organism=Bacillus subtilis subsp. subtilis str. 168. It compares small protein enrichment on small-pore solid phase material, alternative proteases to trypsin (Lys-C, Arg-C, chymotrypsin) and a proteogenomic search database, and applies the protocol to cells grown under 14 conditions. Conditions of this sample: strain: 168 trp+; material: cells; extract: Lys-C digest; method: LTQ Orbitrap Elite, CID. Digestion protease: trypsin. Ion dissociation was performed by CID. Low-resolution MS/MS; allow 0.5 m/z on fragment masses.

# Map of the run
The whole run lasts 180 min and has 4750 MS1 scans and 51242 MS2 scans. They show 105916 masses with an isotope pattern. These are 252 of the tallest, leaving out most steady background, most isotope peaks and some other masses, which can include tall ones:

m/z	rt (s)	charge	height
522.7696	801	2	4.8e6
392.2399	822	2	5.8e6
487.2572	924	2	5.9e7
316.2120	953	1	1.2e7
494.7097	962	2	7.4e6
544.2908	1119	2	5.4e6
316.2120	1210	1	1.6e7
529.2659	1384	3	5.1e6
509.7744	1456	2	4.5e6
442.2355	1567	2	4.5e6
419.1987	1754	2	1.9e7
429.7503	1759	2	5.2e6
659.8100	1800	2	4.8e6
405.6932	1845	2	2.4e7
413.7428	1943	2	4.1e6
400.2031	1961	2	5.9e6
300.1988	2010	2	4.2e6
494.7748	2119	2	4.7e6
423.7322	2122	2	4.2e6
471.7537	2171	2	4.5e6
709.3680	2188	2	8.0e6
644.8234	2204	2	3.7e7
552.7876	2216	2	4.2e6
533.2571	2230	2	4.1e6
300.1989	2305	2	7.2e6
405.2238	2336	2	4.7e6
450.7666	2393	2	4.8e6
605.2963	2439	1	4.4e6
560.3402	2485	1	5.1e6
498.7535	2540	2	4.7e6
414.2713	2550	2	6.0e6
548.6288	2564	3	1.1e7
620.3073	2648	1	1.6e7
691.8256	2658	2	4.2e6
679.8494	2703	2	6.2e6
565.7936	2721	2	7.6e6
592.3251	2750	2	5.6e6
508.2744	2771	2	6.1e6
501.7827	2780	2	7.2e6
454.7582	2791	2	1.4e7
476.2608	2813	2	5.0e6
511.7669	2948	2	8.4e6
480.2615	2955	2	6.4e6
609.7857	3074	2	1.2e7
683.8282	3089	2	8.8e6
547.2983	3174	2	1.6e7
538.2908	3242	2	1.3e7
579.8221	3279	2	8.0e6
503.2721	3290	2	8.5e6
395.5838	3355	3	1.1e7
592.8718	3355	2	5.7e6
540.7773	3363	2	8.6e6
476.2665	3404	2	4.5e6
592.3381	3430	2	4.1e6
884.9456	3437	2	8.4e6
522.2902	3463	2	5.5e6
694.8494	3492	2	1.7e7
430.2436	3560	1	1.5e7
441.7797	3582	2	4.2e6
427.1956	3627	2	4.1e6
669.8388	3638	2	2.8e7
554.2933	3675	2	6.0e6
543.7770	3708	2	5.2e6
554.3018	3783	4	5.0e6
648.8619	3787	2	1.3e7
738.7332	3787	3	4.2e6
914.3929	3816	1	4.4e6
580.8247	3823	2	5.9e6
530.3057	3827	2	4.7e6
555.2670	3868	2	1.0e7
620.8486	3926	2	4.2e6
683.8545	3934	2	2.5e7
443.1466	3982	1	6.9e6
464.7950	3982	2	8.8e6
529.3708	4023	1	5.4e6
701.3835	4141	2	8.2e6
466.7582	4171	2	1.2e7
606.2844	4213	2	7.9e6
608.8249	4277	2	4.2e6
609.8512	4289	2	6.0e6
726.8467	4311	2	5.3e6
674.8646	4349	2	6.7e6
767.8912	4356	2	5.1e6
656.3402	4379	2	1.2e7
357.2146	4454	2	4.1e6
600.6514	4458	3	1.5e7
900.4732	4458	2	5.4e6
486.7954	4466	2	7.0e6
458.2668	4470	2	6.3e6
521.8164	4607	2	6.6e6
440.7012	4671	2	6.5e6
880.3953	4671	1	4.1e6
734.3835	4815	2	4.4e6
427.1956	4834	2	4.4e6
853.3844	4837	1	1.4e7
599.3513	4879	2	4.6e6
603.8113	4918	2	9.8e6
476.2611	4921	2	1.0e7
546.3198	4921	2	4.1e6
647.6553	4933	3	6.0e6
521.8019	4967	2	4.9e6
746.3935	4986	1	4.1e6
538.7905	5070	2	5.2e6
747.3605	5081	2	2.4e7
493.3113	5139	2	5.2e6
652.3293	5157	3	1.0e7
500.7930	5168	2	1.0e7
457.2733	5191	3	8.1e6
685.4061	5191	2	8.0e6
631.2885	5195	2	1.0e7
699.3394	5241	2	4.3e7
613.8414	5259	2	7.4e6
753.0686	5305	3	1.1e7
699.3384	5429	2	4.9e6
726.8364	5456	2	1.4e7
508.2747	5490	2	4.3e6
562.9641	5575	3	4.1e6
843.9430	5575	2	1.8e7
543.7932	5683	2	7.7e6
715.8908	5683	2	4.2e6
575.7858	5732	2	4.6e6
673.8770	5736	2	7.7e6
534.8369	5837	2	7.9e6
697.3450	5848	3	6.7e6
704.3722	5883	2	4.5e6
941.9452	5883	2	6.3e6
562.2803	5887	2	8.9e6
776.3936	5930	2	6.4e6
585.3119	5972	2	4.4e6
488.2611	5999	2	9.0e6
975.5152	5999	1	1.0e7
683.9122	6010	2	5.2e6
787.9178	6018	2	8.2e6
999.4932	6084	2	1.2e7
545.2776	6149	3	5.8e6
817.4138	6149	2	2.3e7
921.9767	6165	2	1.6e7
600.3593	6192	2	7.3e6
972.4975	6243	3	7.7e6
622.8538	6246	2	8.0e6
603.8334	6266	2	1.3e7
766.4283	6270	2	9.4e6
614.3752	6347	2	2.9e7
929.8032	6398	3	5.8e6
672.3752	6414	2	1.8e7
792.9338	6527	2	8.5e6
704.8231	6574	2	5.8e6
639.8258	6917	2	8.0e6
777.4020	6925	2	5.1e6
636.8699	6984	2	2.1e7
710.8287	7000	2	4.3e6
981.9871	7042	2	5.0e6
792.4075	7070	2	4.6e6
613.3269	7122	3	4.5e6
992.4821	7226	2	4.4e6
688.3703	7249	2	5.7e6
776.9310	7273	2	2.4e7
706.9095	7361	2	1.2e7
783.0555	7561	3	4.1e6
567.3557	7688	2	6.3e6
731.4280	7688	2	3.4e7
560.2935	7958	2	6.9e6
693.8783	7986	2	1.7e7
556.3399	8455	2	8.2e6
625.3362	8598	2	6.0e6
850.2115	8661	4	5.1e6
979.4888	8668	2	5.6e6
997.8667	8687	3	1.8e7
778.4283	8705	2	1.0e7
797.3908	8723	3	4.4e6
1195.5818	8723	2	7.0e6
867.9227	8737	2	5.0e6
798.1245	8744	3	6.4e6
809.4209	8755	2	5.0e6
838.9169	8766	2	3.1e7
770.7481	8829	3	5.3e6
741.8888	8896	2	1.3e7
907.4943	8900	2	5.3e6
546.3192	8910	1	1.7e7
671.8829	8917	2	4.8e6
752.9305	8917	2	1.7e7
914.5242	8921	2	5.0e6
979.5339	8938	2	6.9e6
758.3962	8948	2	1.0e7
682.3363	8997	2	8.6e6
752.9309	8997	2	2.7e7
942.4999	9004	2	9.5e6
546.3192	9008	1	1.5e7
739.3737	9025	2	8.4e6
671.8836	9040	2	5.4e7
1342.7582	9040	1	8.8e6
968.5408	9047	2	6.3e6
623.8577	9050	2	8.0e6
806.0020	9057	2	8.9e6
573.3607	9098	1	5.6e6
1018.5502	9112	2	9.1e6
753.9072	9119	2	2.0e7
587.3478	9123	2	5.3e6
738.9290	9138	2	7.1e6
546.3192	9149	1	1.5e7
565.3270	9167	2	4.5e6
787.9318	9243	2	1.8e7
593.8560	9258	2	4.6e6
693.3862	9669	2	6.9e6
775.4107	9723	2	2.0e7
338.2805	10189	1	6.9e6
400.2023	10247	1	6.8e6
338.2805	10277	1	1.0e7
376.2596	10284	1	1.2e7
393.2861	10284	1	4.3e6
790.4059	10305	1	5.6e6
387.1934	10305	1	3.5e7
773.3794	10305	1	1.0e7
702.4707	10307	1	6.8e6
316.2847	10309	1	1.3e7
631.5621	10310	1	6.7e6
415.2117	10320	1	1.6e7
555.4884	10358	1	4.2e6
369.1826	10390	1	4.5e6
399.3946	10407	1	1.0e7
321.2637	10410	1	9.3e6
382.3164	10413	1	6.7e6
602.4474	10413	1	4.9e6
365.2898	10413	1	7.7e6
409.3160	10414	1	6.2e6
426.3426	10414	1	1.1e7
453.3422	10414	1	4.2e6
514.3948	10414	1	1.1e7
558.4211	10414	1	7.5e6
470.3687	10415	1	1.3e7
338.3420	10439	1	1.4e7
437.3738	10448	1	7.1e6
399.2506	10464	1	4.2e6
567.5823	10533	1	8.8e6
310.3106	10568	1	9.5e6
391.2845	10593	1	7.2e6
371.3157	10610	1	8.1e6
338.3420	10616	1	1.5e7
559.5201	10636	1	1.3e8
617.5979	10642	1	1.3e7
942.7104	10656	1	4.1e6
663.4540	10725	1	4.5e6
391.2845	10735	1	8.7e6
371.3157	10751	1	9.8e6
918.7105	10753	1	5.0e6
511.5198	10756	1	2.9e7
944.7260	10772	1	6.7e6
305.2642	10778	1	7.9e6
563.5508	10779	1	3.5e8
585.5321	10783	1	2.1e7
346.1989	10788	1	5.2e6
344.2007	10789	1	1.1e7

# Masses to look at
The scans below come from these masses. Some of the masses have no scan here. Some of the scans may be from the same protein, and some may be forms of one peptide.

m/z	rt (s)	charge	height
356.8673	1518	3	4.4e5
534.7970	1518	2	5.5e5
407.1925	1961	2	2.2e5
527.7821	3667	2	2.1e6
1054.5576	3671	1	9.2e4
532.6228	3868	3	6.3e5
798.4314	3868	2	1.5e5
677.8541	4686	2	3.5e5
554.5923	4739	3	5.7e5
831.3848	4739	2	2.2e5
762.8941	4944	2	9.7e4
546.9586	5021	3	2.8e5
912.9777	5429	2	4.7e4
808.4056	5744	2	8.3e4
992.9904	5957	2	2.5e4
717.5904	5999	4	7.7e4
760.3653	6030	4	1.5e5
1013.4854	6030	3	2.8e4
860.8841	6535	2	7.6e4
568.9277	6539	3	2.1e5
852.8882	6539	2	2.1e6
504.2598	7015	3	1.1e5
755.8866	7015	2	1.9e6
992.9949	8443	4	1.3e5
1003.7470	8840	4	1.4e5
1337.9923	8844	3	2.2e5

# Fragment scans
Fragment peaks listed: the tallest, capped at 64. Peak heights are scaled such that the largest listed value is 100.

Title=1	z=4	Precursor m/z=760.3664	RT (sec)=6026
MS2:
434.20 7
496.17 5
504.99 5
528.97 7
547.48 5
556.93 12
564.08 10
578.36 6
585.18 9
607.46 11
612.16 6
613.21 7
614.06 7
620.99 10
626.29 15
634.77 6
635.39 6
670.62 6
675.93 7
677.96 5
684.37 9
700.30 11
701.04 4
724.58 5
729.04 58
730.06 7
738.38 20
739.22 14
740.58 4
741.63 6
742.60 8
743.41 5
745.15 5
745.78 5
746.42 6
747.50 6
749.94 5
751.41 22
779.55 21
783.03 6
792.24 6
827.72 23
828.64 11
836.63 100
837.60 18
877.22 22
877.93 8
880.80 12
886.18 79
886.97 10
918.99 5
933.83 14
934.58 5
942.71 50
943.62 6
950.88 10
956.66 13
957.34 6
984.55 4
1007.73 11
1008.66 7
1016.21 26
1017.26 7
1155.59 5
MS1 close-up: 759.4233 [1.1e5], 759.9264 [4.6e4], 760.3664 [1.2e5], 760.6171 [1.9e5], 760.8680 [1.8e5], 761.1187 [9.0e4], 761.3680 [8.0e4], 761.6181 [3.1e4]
Matched peaks: 434.20 (y3), 556.93 (y11++), 607.46 (y12++), 684.37 (b12++), 700.30 (b20+++ or y13++), 729.04 (y14++), 779.55 (y15++), 836.63 (y16++), 880.80 (y25+++), 886.18 (y17++), 942.71 (y18++), 956.66 (y27+++), 1016.21 (y19++), 1155.59 (b10)
Proposed peptide: K[Carbamyl]IDEHGADVFLVNTGWTGGGYGTGERMK
Confidence: 35%
Alternative assignments: [Carbamyl]-KIDEHGADVFLVNTGWTGGGYGTGERMK, probability 25%

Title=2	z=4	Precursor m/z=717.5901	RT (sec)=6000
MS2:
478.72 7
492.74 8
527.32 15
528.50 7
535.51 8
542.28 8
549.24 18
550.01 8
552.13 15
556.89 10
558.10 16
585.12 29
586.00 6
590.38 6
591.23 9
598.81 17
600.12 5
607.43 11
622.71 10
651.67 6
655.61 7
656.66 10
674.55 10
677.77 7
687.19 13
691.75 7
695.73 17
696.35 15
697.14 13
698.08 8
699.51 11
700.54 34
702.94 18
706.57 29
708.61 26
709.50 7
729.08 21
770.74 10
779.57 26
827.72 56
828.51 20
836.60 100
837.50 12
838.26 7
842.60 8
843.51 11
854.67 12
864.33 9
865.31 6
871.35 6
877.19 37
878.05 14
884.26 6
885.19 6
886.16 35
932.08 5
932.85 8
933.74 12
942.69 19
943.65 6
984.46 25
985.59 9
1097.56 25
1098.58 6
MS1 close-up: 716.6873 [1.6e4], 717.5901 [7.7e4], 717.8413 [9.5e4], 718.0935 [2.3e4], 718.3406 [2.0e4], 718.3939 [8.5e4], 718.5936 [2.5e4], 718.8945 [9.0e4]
Matched peaks: 492.74 (b9++), 549.24 (b10++), 556.89 (y11++), 591.23 (y17+++), 607.43 (y12++), 700.54 (y13++), 706.57 (b13++), 729.08 (y14++), 779.57 (y15++), 827.72 (b15++), 836.60 (y16++), 877.19 (y17-H2O++), 886.16 (y17++), 942.69 (y18++), 984.46 (b9), 985.59 (b9 isotope), 1097.56 (b10), 1098.58 (b10 isotope)
Proposed peptide: IDEHGADVFLVNTGWTGGGYGTGERMK
Confidence: 90%

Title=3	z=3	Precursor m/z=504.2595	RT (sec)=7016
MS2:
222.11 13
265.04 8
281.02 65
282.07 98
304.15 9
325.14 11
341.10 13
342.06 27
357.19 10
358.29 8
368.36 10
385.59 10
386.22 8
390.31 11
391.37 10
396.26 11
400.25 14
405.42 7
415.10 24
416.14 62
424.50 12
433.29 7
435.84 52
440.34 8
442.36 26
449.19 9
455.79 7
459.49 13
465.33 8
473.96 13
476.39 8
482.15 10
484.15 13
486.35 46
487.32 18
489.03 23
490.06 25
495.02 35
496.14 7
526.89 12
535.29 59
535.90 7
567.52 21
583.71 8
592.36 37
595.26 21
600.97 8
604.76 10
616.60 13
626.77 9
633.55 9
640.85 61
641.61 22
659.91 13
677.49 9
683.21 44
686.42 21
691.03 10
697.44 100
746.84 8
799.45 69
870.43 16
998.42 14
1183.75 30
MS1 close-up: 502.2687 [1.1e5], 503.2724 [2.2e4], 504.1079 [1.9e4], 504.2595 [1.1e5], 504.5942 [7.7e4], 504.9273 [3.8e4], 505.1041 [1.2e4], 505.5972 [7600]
Matched peaks: 400.25 (b7++), 435.84 (b8++), 442.36 (y5), 535.29 (b10++), 592.36 (b12++), 616.60 (y13-H2O++), 640.85 (b13++), 686.42 (b6), 697.44 (b14++), 799.45 (b7), 870.43 (b8), 998.42 (b9), 1183.75 (b12)
Proposed peptide: [Carbamyl]-FAHTDAIAQAGGPLV
Confidence: 65%

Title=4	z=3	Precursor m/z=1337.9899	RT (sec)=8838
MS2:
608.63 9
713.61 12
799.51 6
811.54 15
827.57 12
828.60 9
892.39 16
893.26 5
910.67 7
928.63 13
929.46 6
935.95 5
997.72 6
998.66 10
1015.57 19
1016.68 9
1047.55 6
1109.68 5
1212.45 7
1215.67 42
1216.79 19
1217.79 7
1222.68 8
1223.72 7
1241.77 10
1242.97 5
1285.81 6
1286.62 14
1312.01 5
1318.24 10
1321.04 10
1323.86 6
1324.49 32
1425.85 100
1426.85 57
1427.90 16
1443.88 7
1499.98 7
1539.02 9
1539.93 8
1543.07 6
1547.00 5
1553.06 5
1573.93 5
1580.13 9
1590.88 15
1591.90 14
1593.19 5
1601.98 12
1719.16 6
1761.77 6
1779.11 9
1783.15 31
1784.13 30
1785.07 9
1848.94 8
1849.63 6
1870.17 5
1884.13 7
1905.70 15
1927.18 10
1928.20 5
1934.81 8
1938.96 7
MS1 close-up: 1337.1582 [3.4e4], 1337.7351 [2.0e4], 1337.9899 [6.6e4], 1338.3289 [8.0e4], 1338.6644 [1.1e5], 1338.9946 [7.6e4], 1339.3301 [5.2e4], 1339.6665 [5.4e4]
Matched peaks: 608.63 (y11++), 713.61 (y13++ or b14-H2O++), 811.54 (y7), 827.57 (b8), 892.39 (y16++), 928.63 (b9), 929.46 (b9 isotope), 997.72 (b10-H2O), 998.66 (b10-NH3), 1015.57 (b10), 1016.68 (b10 isotope), 1047.55 (y9), 1215.67 (y11), 1216.79 (y11 isotope), 1241.77 (b12), 1425.85 (y13), 1426.85 (y13 isotope), 1443.88 (b14), 1539.02 (y14), 1539.93 (y14 isotope), 1573.93 (b15-NH3), 1590.88 (b15), 1591.90 (b15 isotope), 1779.11 (b17), 1783.15 (y16 or b33++), 1870.17 (y17), 1884.13 (y35-H2O++), 1927.18 (y18), 1928.20 (y18 isotope), 1938.96 (b18)
Proposed peptide: [Carbamyl]-LAGTERGVTSPETTFSTC[Carbamidomethyl]FGSPFLPLPAHVYAEMLGK
Confidence: 85%

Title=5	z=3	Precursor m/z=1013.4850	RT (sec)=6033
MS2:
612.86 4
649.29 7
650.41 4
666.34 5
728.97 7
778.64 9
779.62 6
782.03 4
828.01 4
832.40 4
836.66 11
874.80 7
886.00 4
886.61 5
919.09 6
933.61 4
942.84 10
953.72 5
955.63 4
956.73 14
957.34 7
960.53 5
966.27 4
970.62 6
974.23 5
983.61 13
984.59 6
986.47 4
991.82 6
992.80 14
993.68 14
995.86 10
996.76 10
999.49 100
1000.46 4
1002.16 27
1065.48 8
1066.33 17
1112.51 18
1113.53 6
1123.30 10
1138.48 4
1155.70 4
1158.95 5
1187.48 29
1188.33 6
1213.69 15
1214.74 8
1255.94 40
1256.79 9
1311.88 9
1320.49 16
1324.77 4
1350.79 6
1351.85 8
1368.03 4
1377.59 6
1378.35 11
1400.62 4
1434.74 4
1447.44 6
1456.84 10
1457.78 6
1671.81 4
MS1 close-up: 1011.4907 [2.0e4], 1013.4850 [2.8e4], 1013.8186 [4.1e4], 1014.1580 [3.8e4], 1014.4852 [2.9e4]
Compared with scan 2, this peptide measures about 171.10 Da heavier. Recurring here: that scan's y14++, y16++, y17++ and y18++. Shifted by that mass: that scan's b9 to 1155.70 (b10 here).
Matched peaks: 666.34 (b5), 728.97 (y14++), 778.64 (y7), 836.66 (y16++), 886.00 (y17++), 942.84 (y18++), 956.73 (y27+++), 983.61 (b18-H2O++), 992.80 (b18++), 1065.48 (y20++), 1112.51 (y11), 1113.53 (y11 isotope), 1123.30 (y21++), 1155.70 (b10), 1158.95 (y22++), 1187.48 (y23++), 1213.69 (y12), 1214.74 (y12 isotope), 1255.94 (y24++), 1320.49 (y25++), 1350.79 (b12-NH3), 1456.84 (y14), 1457.78 (y14 isotope), 1671.81 (y16)
Proposed peptide: [Carbamyl]-KIDEHGADVFLVNTGWTGGGYGTGERMK
Confidence: 65%
Alternative assignments: K[Carbamyl]IDEHGADVFLVNTGWTGGGYGTGERMK, probability 20%

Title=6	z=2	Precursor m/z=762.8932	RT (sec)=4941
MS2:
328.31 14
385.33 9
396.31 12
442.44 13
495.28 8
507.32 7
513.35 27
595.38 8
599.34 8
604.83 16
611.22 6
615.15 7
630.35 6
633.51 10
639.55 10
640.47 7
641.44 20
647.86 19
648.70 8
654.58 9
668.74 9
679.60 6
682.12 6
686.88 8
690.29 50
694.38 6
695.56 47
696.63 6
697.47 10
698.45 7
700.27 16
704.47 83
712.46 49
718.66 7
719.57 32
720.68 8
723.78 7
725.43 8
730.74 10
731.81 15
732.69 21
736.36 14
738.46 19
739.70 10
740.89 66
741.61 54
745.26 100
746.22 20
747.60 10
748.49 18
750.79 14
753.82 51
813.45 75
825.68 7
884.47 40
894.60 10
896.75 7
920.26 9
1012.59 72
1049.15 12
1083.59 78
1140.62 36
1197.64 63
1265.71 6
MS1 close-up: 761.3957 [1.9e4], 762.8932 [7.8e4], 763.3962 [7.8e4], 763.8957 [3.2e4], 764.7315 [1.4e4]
Matched peaks: 328.31 (y3), 385.33 (y4), 442.44 (y5), 495.28 (y6-H2O), 513.35 (y6), 599.34 (b12++), 611.22 (b5-H2O), 641.44 (y7), 647.86 (b13++), 694.38 (y8-H2O), 700.27 (b6), 704.47 (b14++), 712.46 (y8), 753.82 (precursor-H2O++), 813.45 (b7), 825.68 (y9), 884.47 (b8), 1012.59 (b9), 1083.59 (b10), 1140.62 (b11), 1197.64 (b12)
Proposed peptide: [Carbamidomethyl]-FAHTDAIAQAGGPLV
Confidence: 65%
Alternative assignments: FAH[Carbamidomethyl]TDAIAQAGGPLV, probability 5%

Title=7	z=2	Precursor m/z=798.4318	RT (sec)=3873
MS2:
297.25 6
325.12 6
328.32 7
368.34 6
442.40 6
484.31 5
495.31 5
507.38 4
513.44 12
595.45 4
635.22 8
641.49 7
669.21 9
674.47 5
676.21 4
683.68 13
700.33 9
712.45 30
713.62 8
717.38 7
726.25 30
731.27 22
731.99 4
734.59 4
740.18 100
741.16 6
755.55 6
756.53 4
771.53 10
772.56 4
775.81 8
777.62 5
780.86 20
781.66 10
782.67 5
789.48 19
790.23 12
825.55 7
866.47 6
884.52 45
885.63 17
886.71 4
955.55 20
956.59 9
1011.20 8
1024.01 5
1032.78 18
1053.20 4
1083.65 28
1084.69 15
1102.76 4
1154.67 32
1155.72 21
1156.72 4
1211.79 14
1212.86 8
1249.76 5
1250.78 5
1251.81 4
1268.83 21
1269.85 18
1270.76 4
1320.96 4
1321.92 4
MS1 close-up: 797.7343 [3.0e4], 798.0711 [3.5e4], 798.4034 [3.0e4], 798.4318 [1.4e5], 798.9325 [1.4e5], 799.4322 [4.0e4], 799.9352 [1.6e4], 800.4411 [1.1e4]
Matched peaks: 328.32 (y3), 368.34 (y4-NH3), 442.40 (y5), 484.31 (b4), 495.31 (y6-H2O), 513.44 (y6), 641.49 (y7), 683.68 (b14++), 700.33 (b6), 712.45 (y8), 713.62 (y8 isotope), 734.59 (y15++), 740.18 (b15++), 771.53 (b7), 772.56 (b7 isotope), 789.48 (precursor-H2O++), 825.55 (y9), 866.47 (b8-H2O), 884.52 (b8), 885.63 (b8 isotope), 955.55 (b9), 956.59 (b9 isotope), 1083.65 (b10), 1084.69 (b10 isotope), 1154.67 (b11), 1155.72 (b11 isotope), 1211.79 (b12), 1212.86 (b12 isotope), 1249.76 (y13), 1250.78 (b13-H2O), 1268.83 (b13), 1269.85 (b13 isotope)
Proposed peptide: KFAHTDAIAQAGGPLV
Confidence: 99%

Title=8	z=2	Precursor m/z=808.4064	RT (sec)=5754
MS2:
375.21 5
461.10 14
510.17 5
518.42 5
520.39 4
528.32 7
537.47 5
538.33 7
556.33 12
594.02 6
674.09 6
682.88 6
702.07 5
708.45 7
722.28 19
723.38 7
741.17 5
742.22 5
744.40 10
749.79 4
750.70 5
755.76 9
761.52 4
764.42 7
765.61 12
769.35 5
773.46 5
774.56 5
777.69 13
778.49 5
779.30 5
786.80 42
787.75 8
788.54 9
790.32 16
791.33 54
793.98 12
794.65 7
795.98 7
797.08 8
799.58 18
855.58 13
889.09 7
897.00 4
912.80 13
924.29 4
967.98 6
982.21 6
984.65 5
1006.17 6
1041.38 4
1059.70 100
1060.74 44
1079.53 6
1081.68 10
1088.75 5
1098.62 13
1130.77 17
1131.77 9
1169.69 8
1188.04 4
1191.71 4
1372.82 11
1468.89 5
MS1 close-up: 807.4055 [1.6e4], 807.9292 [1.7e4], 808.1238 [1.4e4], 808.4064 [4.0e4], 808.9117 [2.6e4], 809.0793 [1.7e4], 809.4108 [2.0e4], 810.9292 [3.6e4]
Matched peaks: 518.42 (b5), 520.39 (y4-NH3), 537.47 (y4), 708.45 (y5), 744.40 (b7-NH3), 761.52 (b7), 799.58 (precursor-H2O++), 855.58 (y6), 984.65 (y7), 1079.53 (b9), 1081.68 (y8-NH3), 1098.62 (y8), 1169.69 (y9), 1191.71 (b10-NH3)
Proposed peptide: AVYLANEFK[Carbamyl]ENFK
Confidence: 40%

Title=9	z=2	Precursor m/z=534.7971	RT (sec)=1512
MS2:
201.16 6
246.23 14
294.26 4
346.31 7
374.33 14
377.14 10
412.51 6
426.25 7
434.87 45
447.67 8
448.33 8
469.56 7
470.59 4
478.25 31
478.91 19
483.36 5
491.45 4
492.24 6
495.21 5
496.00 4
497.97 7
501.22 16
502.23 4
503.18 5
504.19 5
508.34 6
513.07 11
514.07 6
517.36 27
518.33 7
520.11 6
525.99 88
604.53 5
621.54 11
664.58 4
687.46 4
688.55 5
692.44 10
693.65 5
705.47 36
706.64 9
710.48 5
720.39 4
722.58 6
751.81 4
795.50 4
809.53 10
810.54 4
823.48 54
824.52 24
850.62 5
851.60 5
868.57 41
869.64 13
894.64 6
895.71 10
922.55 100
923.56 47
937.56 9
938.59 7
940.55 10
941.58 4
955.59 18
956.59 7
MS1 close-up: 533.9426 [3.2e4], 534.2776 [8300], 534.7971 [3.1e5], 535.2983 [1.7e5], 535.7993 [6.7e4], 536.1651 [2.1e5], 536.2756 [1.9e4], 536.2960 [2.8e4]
Matched peaks: 201.16 (b2), 246.23 (y2), 346.31 (b3-H2O), 377.14 (y3), 434.87 (y7++), 448.33 (y4), 478.25 (y8++), 525.99 (precursor-H2O++), 621.54 (b5), 687.46 (y6-H2O), 692.44 (b6), 705.47 (y6), 706.64 (y6 isotope), 795.50 (a7), 823.48 (b7), 824.52 (b7 isotope), 850.62 (y7-H2O), 851.60 (y7-NH3), 868.57 (y7), 869.64 (y7 isotope), 922.55 (b8), 923.56 (b8 isotope), 937.56 (y8-H2O), 955.59 (y8), 956.59 (y8 isotope)
Proposed peptide: LSYTRAMVK
Confidence: 99%

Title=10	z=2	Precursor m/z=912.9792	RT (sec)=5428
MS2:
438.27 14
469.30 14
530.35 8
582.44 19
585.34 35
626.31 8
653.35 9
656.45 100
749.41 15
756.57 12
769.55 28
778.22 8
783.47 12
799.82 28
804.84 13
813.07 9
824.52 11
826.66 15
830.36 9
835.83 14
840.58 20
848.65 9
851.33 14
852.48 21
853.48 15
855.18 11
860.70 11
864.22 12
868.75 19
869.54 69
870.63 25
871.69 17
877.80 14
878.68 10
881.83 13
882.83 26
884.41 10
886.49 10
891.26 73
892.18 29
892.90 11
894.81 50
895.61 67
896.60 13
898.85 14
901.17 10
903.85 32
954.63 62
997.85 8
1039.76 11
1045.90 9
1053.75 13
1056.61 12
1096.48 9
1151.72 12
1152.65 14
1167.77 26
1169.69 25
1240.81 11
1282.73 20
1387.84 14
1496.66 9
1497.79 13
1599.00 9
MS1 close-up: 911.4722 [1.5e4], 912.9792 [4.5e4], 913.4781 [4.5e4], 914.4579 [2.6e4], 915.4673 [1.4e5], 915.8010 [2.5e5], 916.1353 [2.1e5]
Matched peaks: 438.27 (y3), 585.34 (y4), 656.45 (y5), 769.55 (y6), 840.58 (y7), 903.85 (precursor-H2O++), 954.63 (y8), 1053.75 (y9), 1056.61 (b10), 1151.72 (b11-H2O), 1152.65 (b11-NH3), 1167.77 (y10), 1169.69 (b11), 1240.81 (b12), 1282.73 (y11), 1387.84 (b13), 1497.79 (y13), 1599.00 (y14)
Proposed peptide: LITTNDNVNAIAFYQK
Confidence: 99%

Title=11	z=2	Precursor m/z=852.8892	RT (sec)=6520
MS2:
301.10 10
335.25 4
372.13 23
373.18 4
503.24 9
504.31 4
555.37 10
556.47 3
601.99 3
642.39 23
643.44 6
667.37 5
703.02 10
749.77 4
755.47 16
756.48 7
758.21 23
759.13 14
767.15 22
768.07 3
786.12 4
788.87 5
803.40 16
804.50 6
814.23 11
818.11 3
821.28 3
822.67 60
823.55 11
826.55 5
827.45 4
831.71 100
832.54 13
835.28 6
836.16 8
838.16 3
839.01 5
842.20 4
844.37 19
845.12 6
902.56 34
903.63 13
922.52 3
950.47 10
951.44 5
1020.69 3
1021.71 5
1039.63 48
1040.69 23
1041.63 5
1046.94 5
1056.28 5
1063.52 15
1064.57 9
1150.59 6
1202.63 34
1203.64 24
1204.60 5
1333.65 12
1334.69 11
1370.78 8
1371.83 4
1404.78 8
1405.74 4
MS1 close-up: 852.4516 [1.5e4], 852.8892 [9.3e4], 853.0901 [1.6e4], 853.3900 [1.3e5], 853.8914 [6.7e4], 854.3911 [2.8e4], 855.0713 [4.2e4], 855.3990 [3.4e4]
Matched peaks: 301.10 (b2), 335.25 (y3), 372.13 (b3), 373.18 (b3 isotope), 503.24 (b4), 504.31 (b4 isotope), 555.37 (y5), 556.47 (y5 isotope), 601.99 (y10++), 642.39 (y6), 643.44 (y6 isotope), 667.37 (y11++), 703.02 (y12++), 755.47 (y7), 756.48 (y7 isotope), 767.15 (y13++), 803.40 (b6), 804.50 (b6 isotope), 902.56 (y8), 903.63 (y8 isotope), 922.52 (a7), 950.47 (b7), 951.44 (b7 isotope), 1021.71 (y9-H2O), 1039.63 (y9), 1040.69 (y9 isotope), 1063.52 (b8), 1064.57 (b8 isotope), 1150.59 (b9), 1202.63 (y10), 1203.64 (y10 isotope), 1333.65 (y11), 1334.69 (y11 isotope), 1370.78 (b11), 1371.83 (b11 isotope), 1404.78 (y12), 1405.74 (y12 isotope)
Proposed peptide: [Carbamyl]-EQAMYHFLSGYTSK
Confidence: 90%

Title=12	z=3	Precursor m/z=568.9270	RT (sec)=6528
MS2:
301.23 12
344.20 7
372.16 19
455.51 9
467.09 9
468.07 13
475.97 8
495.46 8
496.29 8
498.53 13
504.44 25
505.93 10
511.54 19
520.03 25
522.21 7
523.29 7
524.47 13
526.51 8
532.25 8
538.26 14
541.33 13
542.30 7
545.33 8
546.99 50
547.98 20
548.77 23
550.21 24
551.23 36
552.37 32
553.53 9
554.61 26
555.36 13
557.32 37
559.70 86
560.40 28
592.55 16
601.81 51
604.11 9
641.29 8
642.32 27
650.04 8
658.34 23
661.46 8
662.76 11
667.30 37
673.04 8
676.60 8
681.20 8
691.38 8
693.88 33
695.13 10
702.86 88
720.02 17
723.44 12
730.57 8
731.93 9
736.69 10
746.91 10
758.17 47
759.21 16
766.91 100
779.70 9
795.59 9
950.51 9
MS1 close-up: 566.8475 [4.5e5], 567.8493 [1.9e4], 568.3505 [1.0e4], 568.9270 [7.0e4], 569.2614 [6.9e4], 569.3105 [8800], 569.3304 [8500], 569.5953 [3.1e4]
Same neutral mass as scan 11, in a different charge state and at about the same time. The peaks in common include scan 11's b3, b7, y5, y6, y10++, y11++, y12++ and y13++.
Matched peaks: 301.23 (b2), 344.20 (a3), 372.16 (b3), 475.97 (b7++), 532.25 (b8++), 538.26 (y5-NH3), 555.36 (y5), 601.81 (y10++), 642.32 (y6), 667.30 (y11++), 702.86 (y12++), 736.69 (b12++), 766.91 (y13++), 950.51 (b7)
Proposed peptide: [Carbamyl]-EQAMYHFLSGYTSK
Confidence: 90%

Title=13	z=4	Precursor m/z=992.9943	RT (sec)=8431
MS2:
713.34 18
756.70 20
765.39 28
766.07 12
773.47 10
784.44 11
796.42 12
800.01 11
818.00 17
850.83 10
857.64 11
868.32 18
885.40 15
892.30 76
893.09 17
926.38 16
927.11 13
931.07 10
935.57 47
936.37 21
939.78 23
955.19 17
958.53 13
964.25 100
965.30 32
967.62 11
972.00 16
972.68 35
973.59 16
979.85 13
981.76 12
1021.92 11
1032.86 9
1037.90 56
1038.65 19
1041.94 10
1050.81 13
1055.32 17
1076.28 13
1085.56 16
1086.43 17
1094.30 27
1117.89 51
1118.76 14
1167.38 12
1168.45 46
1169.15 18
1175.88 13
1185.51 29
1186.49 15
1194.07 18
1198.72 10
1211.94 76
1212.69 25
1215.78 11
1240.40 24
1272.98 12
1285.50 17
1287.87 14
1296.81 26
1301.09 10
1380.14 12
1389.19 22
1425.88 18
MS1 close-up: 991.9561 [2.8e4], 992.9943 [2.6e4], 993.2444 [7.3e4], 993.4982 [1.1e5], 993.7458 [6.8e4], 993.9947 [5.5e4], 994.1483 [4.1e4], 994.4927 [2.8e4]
Against scan 4, this peptide measures about 43.00 Da lighter. The peaks in common include scan 4's y13 and y16++. Shifted by that mass: that scan's b8 to 784.44, b9 to 885.40, b10 to 972.68.
Matched peaks: 784.44 (b8), 818.00 (b16++), 885.40 (b9), 892.30 (y16++), 935.57 (y17++), 964.25 (y18++), 972.68 (b10), 973.59 (b10 isotope), 1021.92 (b19++), 1037.90 (y19++), 1050.81 (b20++), 1094.30 (b21++), 1117.89 (y20++), 1168.45 (y21++), 1211.94 (y22++), 1425.88 (y13)
Proposed peptide: LAGTERGVTSPETTFSTC[Carbamidomethyl]FGSPFLPLPAHVYAEMLGK
Confidence: 90%

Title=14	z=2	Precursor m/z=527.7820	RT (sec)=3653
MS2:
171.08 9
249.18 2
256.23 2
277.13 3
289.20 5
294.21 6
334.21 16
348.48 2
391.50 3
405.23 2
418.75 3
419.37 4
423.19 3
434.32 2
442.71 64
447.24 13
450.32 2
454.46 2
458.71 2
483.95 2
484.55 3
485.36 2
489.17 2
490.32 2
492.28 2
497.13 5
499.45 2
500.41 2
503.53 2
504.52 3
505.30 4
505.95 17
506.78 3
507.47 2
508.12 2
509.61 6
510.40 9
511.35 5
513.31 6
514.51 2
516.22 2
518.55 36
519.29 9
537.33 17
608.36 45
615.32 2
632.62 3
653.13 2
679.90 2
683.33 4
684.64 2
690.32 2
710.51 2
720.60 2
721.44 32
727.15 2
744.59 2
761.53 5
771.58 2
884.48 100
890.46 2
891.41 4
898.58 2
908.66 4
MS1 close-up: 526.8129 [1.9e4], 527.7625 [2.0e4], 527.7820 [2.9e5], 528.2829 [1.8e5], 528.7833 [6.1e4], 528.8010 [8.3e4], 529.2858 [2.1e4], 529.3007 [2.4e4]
Matched peaks: 171.08 (b2), 277.13 (y2-NH3), 294.21 (y2), 334.21 (b3), 423.19 (y3), 442.71 (y7++), 447.24 (b4), 490.32 (a5), 500.41 (b5-H2O), 518.55 (precursor-H2O++), 537.33 (y4), 608.36 (y5), 615.32 (b6-NH3), 721.44 (y6), 761.53 (b7), 884.48 (y7), 891.41 (b8-NH3)
Proposed peptide: AVYLANEFK
Confidence: 99%

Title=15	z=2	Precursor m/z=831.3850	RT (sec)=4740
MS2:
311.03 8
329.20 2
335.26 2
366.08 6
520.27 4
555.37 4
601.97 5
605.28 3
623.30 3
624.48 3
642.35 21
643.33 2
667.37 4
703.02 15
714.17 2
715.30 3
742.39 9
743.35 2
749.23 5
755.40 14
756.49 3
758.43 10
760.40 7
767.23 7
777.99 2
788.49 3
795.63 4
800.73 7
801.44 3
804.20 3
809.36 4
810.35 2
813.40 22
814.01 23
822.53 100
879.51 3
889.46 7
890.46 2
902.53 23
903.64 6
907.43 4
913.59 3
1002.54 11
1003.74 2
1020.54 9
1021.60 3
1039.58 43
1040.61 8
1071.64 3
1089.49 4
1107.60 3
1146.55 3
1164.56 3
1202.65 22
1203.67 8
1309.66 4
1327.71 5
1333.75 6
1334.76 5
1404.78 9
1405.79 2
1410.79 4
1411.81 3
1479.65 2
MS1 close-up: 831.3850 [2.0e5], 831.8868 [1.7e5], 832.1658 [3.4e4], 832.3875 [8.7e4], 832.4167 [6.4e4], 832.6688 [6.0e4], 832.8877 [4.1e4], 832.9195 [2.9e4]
Compared with scan 12, the neutral mass is about 43.00 Da lighter. The peaks in common include scan 12's y5, y6, y10++, y11++ and y12++. Shifted by that mass: scan 12's b3 to 329.20, b7 to 907.43.
Matched peaks: 329.20 (b3), 335.26 (y3), 555.37 (y5), 601.97 (y10++), 605.28 (b5-H2O), 623.30 (b5), 642.35 (y6), 643.33 (y6 isotope), 667.37 (y11++), 703.02 (y12++), 742.39 (b6-H2O), 755.40 (y7), 756.49 (y7 isotope), 760.40 (b6), 822.53 (precursor-H2O++), 879.51 (a7), 889.46 (b7-H2O), 902.53 (y8), 903.64 (y8 isotope), 907.43 (b7), 1002.54 (b8-H2O), 1003.74 (b8-H2O isotope), 1020.54 (b8), 1039.58 (y9), 1040.61 (y9 isotope), 1089.49 (b9-H2O), 1107.60 (b9), 1146.55 (b10-H2O), 1164.56 (b10), 1202.65 (y10), 1203.67 (y10 isotope), 1309.66 (b11-H2O), 1327.71 (b11), 1333.75 (y11), 1334.76 (y11 isotope), 1404.78 (y12), 1405.79 (y12 isotope), 1410.79 (b12-H2O)
Proposed peptide: EQAMYHFLSGYTSK
Confidence: 99%

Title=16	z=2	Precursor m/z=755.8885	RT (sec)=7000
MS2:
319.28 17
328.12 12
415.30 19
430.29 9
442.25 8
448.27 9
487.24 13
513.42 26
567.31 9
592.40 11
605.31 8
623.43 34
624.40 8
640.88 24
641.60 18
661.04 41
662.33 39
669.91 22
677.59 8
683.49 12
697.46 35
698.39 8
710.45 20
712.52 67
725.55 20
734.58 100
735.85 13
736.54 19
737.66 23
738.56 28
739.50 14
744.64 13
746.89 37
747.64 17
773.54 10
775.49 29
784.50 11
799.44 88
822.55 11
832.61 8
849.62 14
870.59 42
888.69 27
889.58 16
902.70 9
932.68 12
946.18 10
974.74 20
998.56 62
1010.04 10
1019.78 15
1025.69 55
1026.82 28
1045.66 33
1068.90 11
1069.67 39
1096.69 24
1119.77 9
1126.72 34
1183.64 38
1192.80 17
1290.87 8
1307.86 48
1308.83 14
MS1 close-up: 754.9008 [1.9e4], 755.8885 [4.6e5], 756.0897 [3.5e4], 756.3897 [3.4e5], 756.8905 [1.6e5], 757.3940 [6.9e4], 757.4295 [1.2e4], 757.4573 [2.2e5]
Relative to scan 7, the neutral mass is about 85.09 Da lighter. The peaks in common include that scan's y5, y6, y7 and y8. Shifted by that mass: scan 7's b8 to 799.44 (b7 here), b9 to 870.59 (b8 here), b10 to 998.56 (b9 here), b11 to 1069.67 (b10 here), b12 to 1126.72 (b11 here).
Matched peaks: 442.25 (y5), 513.42 (y6), 641.60 (y7), 661.04 (y14++), 697.46 (b14++), 712.52 (y8), 746.89 (precursor-H2O++), 799.44 (b7), 870.59 (b8), 998.56 (b9), 1069.67 (b10), 1126.72 (b11), 1183.64 (b12)
Proposed peptide: [Carbamyl]-FAHTDAIAQAGGPLV
Confidence: 75%

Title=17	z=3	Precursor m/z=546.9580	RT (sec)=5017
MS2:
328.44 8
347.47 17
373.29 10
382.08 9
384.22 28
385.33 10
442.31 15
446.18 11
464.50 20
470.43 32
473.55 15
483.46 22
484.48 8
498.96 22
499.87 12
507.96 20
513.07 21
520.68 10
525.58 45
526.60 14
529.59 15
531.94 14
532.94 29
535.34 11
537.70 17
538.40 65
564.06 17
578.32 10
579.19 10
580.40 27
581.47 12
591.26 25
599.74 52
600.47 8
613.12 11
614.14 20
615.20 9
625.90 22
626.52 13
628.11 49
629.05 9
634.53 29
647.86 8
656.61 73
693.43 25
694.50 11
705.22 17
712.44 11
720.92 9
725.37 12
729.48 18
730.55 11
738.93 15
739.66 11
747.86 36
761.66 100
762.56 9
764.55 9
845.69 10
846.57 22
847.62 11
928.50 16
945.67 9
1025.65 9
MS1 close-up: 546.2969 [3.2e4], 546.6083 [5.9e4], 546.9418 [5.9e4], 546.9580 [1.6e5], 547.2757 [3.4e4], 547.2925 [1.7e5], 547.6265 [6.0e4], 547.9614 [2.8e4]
Matched peaks: no ion series assigned
Proposed peptide: no peptide assigned

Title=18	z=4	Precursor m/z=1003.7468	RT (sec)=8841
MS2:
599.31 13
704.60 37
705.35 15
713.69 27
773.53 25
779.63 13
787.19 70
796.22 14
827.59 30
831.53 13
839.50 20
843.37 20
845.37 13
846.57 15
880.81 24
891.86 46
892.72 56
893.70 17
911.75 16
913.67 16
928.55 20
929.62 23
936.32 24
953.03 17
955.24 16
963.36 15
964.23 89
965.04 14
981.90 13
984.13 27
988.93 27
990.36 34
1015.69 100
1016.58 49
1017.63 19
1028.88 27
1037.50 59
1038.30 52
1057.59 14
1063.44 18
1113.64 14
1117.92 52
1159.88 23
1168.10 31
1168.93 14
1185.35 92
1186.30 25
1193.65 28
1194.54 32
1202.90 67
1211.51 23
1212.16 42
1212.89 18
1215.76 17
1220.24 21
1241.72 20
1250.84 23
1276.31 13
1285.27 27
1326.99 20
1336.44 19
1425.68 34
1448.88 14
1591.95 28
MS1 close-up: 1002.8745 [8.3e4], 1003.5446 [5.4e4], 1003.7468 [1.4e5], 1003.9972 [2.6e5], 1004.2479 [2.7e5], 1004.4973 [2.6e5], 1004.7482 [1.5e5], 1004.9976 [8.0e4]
Matched peaks: 713.69 (y13++ or b14-H2O++), 796.22 (b15++), 827.59 (b8), 839.50 (b16++), 928.55 (b9), 964.23 (y18++), 1015.69 (b10), 1016.58 (b10 isotope), 1037.50 (y19++), 1117.92 (y20++), 1168.10 (y21++), 1215.76 (y11), 1241.72 (b12), 1285.27 (y23++ or b24-H2O++), 1425.68 (y13)
Proposed peptide: [Carbamyl]-LAGTERGVTSPETTFSTC[Carbamidomethyl]FGSPFLPLPAHVYAEMLGK
Confidence: 30%

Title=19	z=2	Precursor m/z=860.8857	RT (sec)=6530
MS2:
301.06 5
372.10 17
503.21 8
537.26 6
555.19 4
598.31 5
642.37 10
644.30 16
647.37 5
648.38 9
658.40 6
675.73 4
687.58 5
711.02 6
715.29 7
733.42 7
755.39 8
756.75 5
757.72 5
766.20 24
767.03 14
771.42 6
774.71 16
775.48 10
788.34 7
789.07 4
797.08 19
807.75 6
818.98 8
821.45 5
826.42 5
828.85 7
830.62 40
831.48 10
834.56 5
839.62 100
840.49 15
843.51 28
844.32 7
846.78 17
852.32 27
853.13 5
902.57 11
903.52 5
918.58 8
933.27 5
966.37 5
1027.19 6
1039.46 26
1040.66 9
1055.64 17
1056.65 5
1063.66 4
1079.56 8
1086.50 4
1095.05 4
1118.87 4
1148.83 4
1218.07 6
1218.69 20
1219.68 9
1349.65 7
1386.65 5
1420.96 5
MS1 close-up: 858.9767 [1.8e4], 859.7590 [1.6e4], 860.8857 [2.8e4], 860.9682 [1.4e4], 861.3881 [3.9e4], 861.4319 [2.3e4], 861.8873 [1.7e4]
Relative to scan 11, this peptide measures about 15.99 Da heavier. The peaks in common include scan 11's b2, b3, b4, y6, y7 and y8. Shifted by that mass: that scan's b7 to 966.37, b8 to 1079.56, b11 to 1386.65, y9 to 1055.64, y10 to 1218.69.
Matched peaks: 301.06 (b2), 372.10 (b3), 503.21 (b4), 537.26 (y5-H2O), 642.37 (y6), 648.38 (b5-H2O), 711.02 (y12++), 755.39 (y7), 902.57 (y8), 903.52 (y8 isotope), 966.37 (b7), 1055.64 (y9), 1056.65 (y9 isotope), 1079.56 (b8), 1218.69 (y10), 1219.68 (y10 isotope), 1349.65 (y11), 1386.65 (b11)
Proposed peptide: [Carbamyl]-EQAMYH[Oxidation]FLSGYTSK
Confidence: 60%
Alternative assignments: [Carbamyl]-EQAM[Oxidation]YHFLSGYTSK, probability 30%

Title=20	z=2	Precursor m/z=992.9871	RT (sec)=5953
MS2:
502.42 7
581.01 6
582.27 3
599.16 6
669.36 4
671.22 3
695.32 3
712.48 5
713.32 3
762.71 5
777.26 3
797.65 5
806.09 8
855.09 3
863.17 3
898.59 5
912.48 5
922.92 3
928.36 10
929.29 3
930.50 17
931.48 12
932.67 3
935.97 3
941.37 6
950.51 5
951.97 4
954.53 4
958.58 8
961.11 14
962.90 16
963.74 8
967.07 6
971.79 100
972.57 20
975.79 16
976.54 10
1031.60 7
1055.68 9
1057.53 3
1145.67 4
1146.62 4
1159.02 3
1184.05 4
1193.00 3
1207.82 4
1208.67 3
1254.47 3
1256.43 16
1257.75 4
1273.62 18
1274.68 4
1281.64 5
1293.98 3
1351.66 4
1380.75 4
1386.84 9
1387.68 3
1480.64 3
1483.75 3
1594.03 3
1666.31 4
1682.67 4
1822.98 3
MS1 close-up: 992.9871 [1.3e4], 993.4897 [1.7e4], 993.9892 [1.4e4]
Matched peaks: 502.42 (y4), 712.48 (b6), 713.32 (b6 isotope), 762.71 (y13++), 806.09 (y14++), 912.48 (y8-H2O), 928.36 (y16++), 930.50 (y8), 931.48 (y8 isotope), 954.53 (b8), 1031.60 (y9), 1055.68 (b9), 1145.67 (y10), 1273.62 (y11), 1274.68 (y11 isotope), 1281.64 (b11), 1351.66 (b12-NH3), 1386.84 (y12), 1387.68 (y12 isotope), 1483.75 (b13)
Proposed peptide: [Carbamyl]-SMLSHIQNTPESDELLK
Confidence: 85%

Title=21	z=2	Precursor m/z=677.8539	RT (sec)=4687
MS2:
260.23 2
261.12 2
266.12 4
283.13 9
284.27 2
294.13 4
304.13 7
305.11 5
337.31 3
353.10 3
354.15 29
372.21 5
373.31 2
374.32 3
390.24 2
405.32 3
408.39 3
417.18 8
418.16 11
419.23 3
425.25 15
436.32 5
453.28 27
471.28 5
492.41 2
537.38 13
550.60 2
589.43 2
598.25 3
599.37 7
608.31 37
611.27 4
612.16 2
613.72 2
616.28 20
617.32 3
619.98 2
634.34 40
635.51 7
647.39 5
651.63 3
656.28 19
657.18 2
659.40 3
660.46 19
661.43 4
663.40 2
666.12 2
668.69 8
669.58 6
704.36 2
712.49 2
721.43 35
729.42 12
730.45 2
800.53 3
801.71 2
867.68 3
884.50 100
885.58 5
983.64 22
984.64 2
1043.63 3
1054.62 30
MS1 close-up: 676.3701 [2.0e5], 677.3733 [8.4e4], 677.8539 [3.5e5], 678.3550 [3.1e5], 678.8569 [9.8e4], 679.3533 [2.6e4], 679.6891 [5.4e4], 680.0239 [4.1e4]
Compared with scan 14, this peptide measures about 300.14 Da heavier. Shared peaks include that scan's y2, y4, y5, y6 and y7. Shifted by that mass: that scan's b2 to 471.28 (b4 here), b3 to 634.34 (b5 here).
Matched peaks: 283.13 (b2-H2O), 294.13 (y2), 354.15 (b3-H2O), 372.21 (b3), 405.32 (y3-H2O), 453.28 (b4-H2O), 471.28 (b4), 537.38 (y4), 608.31 (y5), 616.28 (b5-H2O), 634.34 (b5), 635.51 (b5 isotope), 668.69 (precursor-H2O++), 704.36 (y6-NH3), 721.43 (y6), 729.42 (b6-H2O), 800.53 (b7-H2O), 801.71 (b7-H2O isotope), 884.50 (y7), 885.58 (y7 isotope), 983.64 (y8), 984.64 (y8 isotope), 1043.63 (b9-H2O), 1054.62 (y9)
Proposed peptide: EK[Carbamyl]AVYLANEFK
Confidence: 70%
Alternative assignments: [Carbamyl]-EKAVYLANEFK, probability 15%

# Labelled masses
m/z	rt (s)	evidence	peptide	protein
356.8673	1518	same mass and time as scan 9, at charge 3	LSYTRAMVK	pckA
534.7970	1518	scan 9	LSYTRAMVK	pckA
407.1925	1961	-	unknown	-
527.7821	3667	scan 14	AVYLANEFK	pckA
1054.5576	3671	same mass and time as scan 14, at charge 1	AVYLANEFK	pckA
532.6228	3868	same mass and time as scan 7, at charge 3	KFAHTDAIAQAGGPLV	pckA
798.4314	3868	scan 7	KFAHTDAIAQAGGPLV	pckA
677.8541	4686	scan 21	EK[Carbamyl]AVYLANEFK (site uncertain)	pckA
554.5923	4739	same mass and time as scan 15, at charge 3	EQAMYHFLSGYTSK	pckA
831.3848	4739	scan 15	EQAMYHFLSGYTSK	pckA
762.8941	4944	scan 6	[Carbamidomethyl]-FAHTDAIAQAGGPLV (uncertain)	pckA, if the peptide is right
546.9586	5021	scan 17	unknown	-
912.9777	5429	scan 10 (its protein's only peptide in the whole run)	LITTNDNVNAIAFYQK	ydhI (rests on one peptide)
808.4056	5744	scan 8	AVYLANEFK[Carbamyl]ENFK (only a guess)	pckA, if the peptide is right
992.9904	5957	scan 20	[Carbamyl]-SMLSHIQNTPESDELLK	fliT
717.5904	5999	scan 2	IDEHGADVFLVNTGWTGGGYGTGERMK	pckA
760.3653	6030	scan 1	K[Carbamyl]IDEHGADVFLVNTGWTGGGYGTGERMK (only a guess)	pckA, if the peptide is right
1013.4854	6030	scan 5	[Carbamyl]-KIDEHGADVFLVNTGWTGGGYGTGERMK (site uncertain)	pckA
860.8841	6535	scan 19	[Carbamyl]-EQAMYH[Oxidation]FLSGYTSK (site uncertain)	pckA
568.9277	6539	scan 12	[Carbamyl]-EQAMYHFLSGYTSK	pckA
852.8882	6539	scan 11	[Carbamyl]-EQAMYHFLSGYTSK	pckA
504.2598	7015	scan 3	[Carbamyl]-FAHTDAIAQAGGPLV (uncertain)	pckA, if the peptide is right
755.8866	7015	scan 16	[Carbamyl]-FAHTDAIAQAGGPLV (uncertain)	pckA, if the peptide is right
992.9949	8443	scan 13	LAGTERGVTSPETTFSTC[Carbamidomethyl]FGSPFLPLPAHVYAEMLGK	pckA
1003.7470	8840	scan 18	[Carbamyl]-LAGTERGVTSPETTFSTC[Carbamidomethyl]FGSPFLPLPAHVYAEMLGK (only a guess)	pckA, if the peptide is right
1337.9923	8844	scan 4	[Carbamyl]-LAGTERGVTSPETTFSTC[Carbamidomethyl]FGSPFLPLPAHVYAEMLGK	pckA

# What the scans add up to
- Scans 2, 4, 5, 7, 9, 11, 12, 13, 14, 15, 19 and 21: 8 peptides of Phosphoenolpyruvate carboxykinase (ATP) (pckA, P54418). These scans cover residues 362-449, 497-507 and 512-527 of its 527 residues. Scans 1, 3, 6, 8, 16 and 18 may belong here too.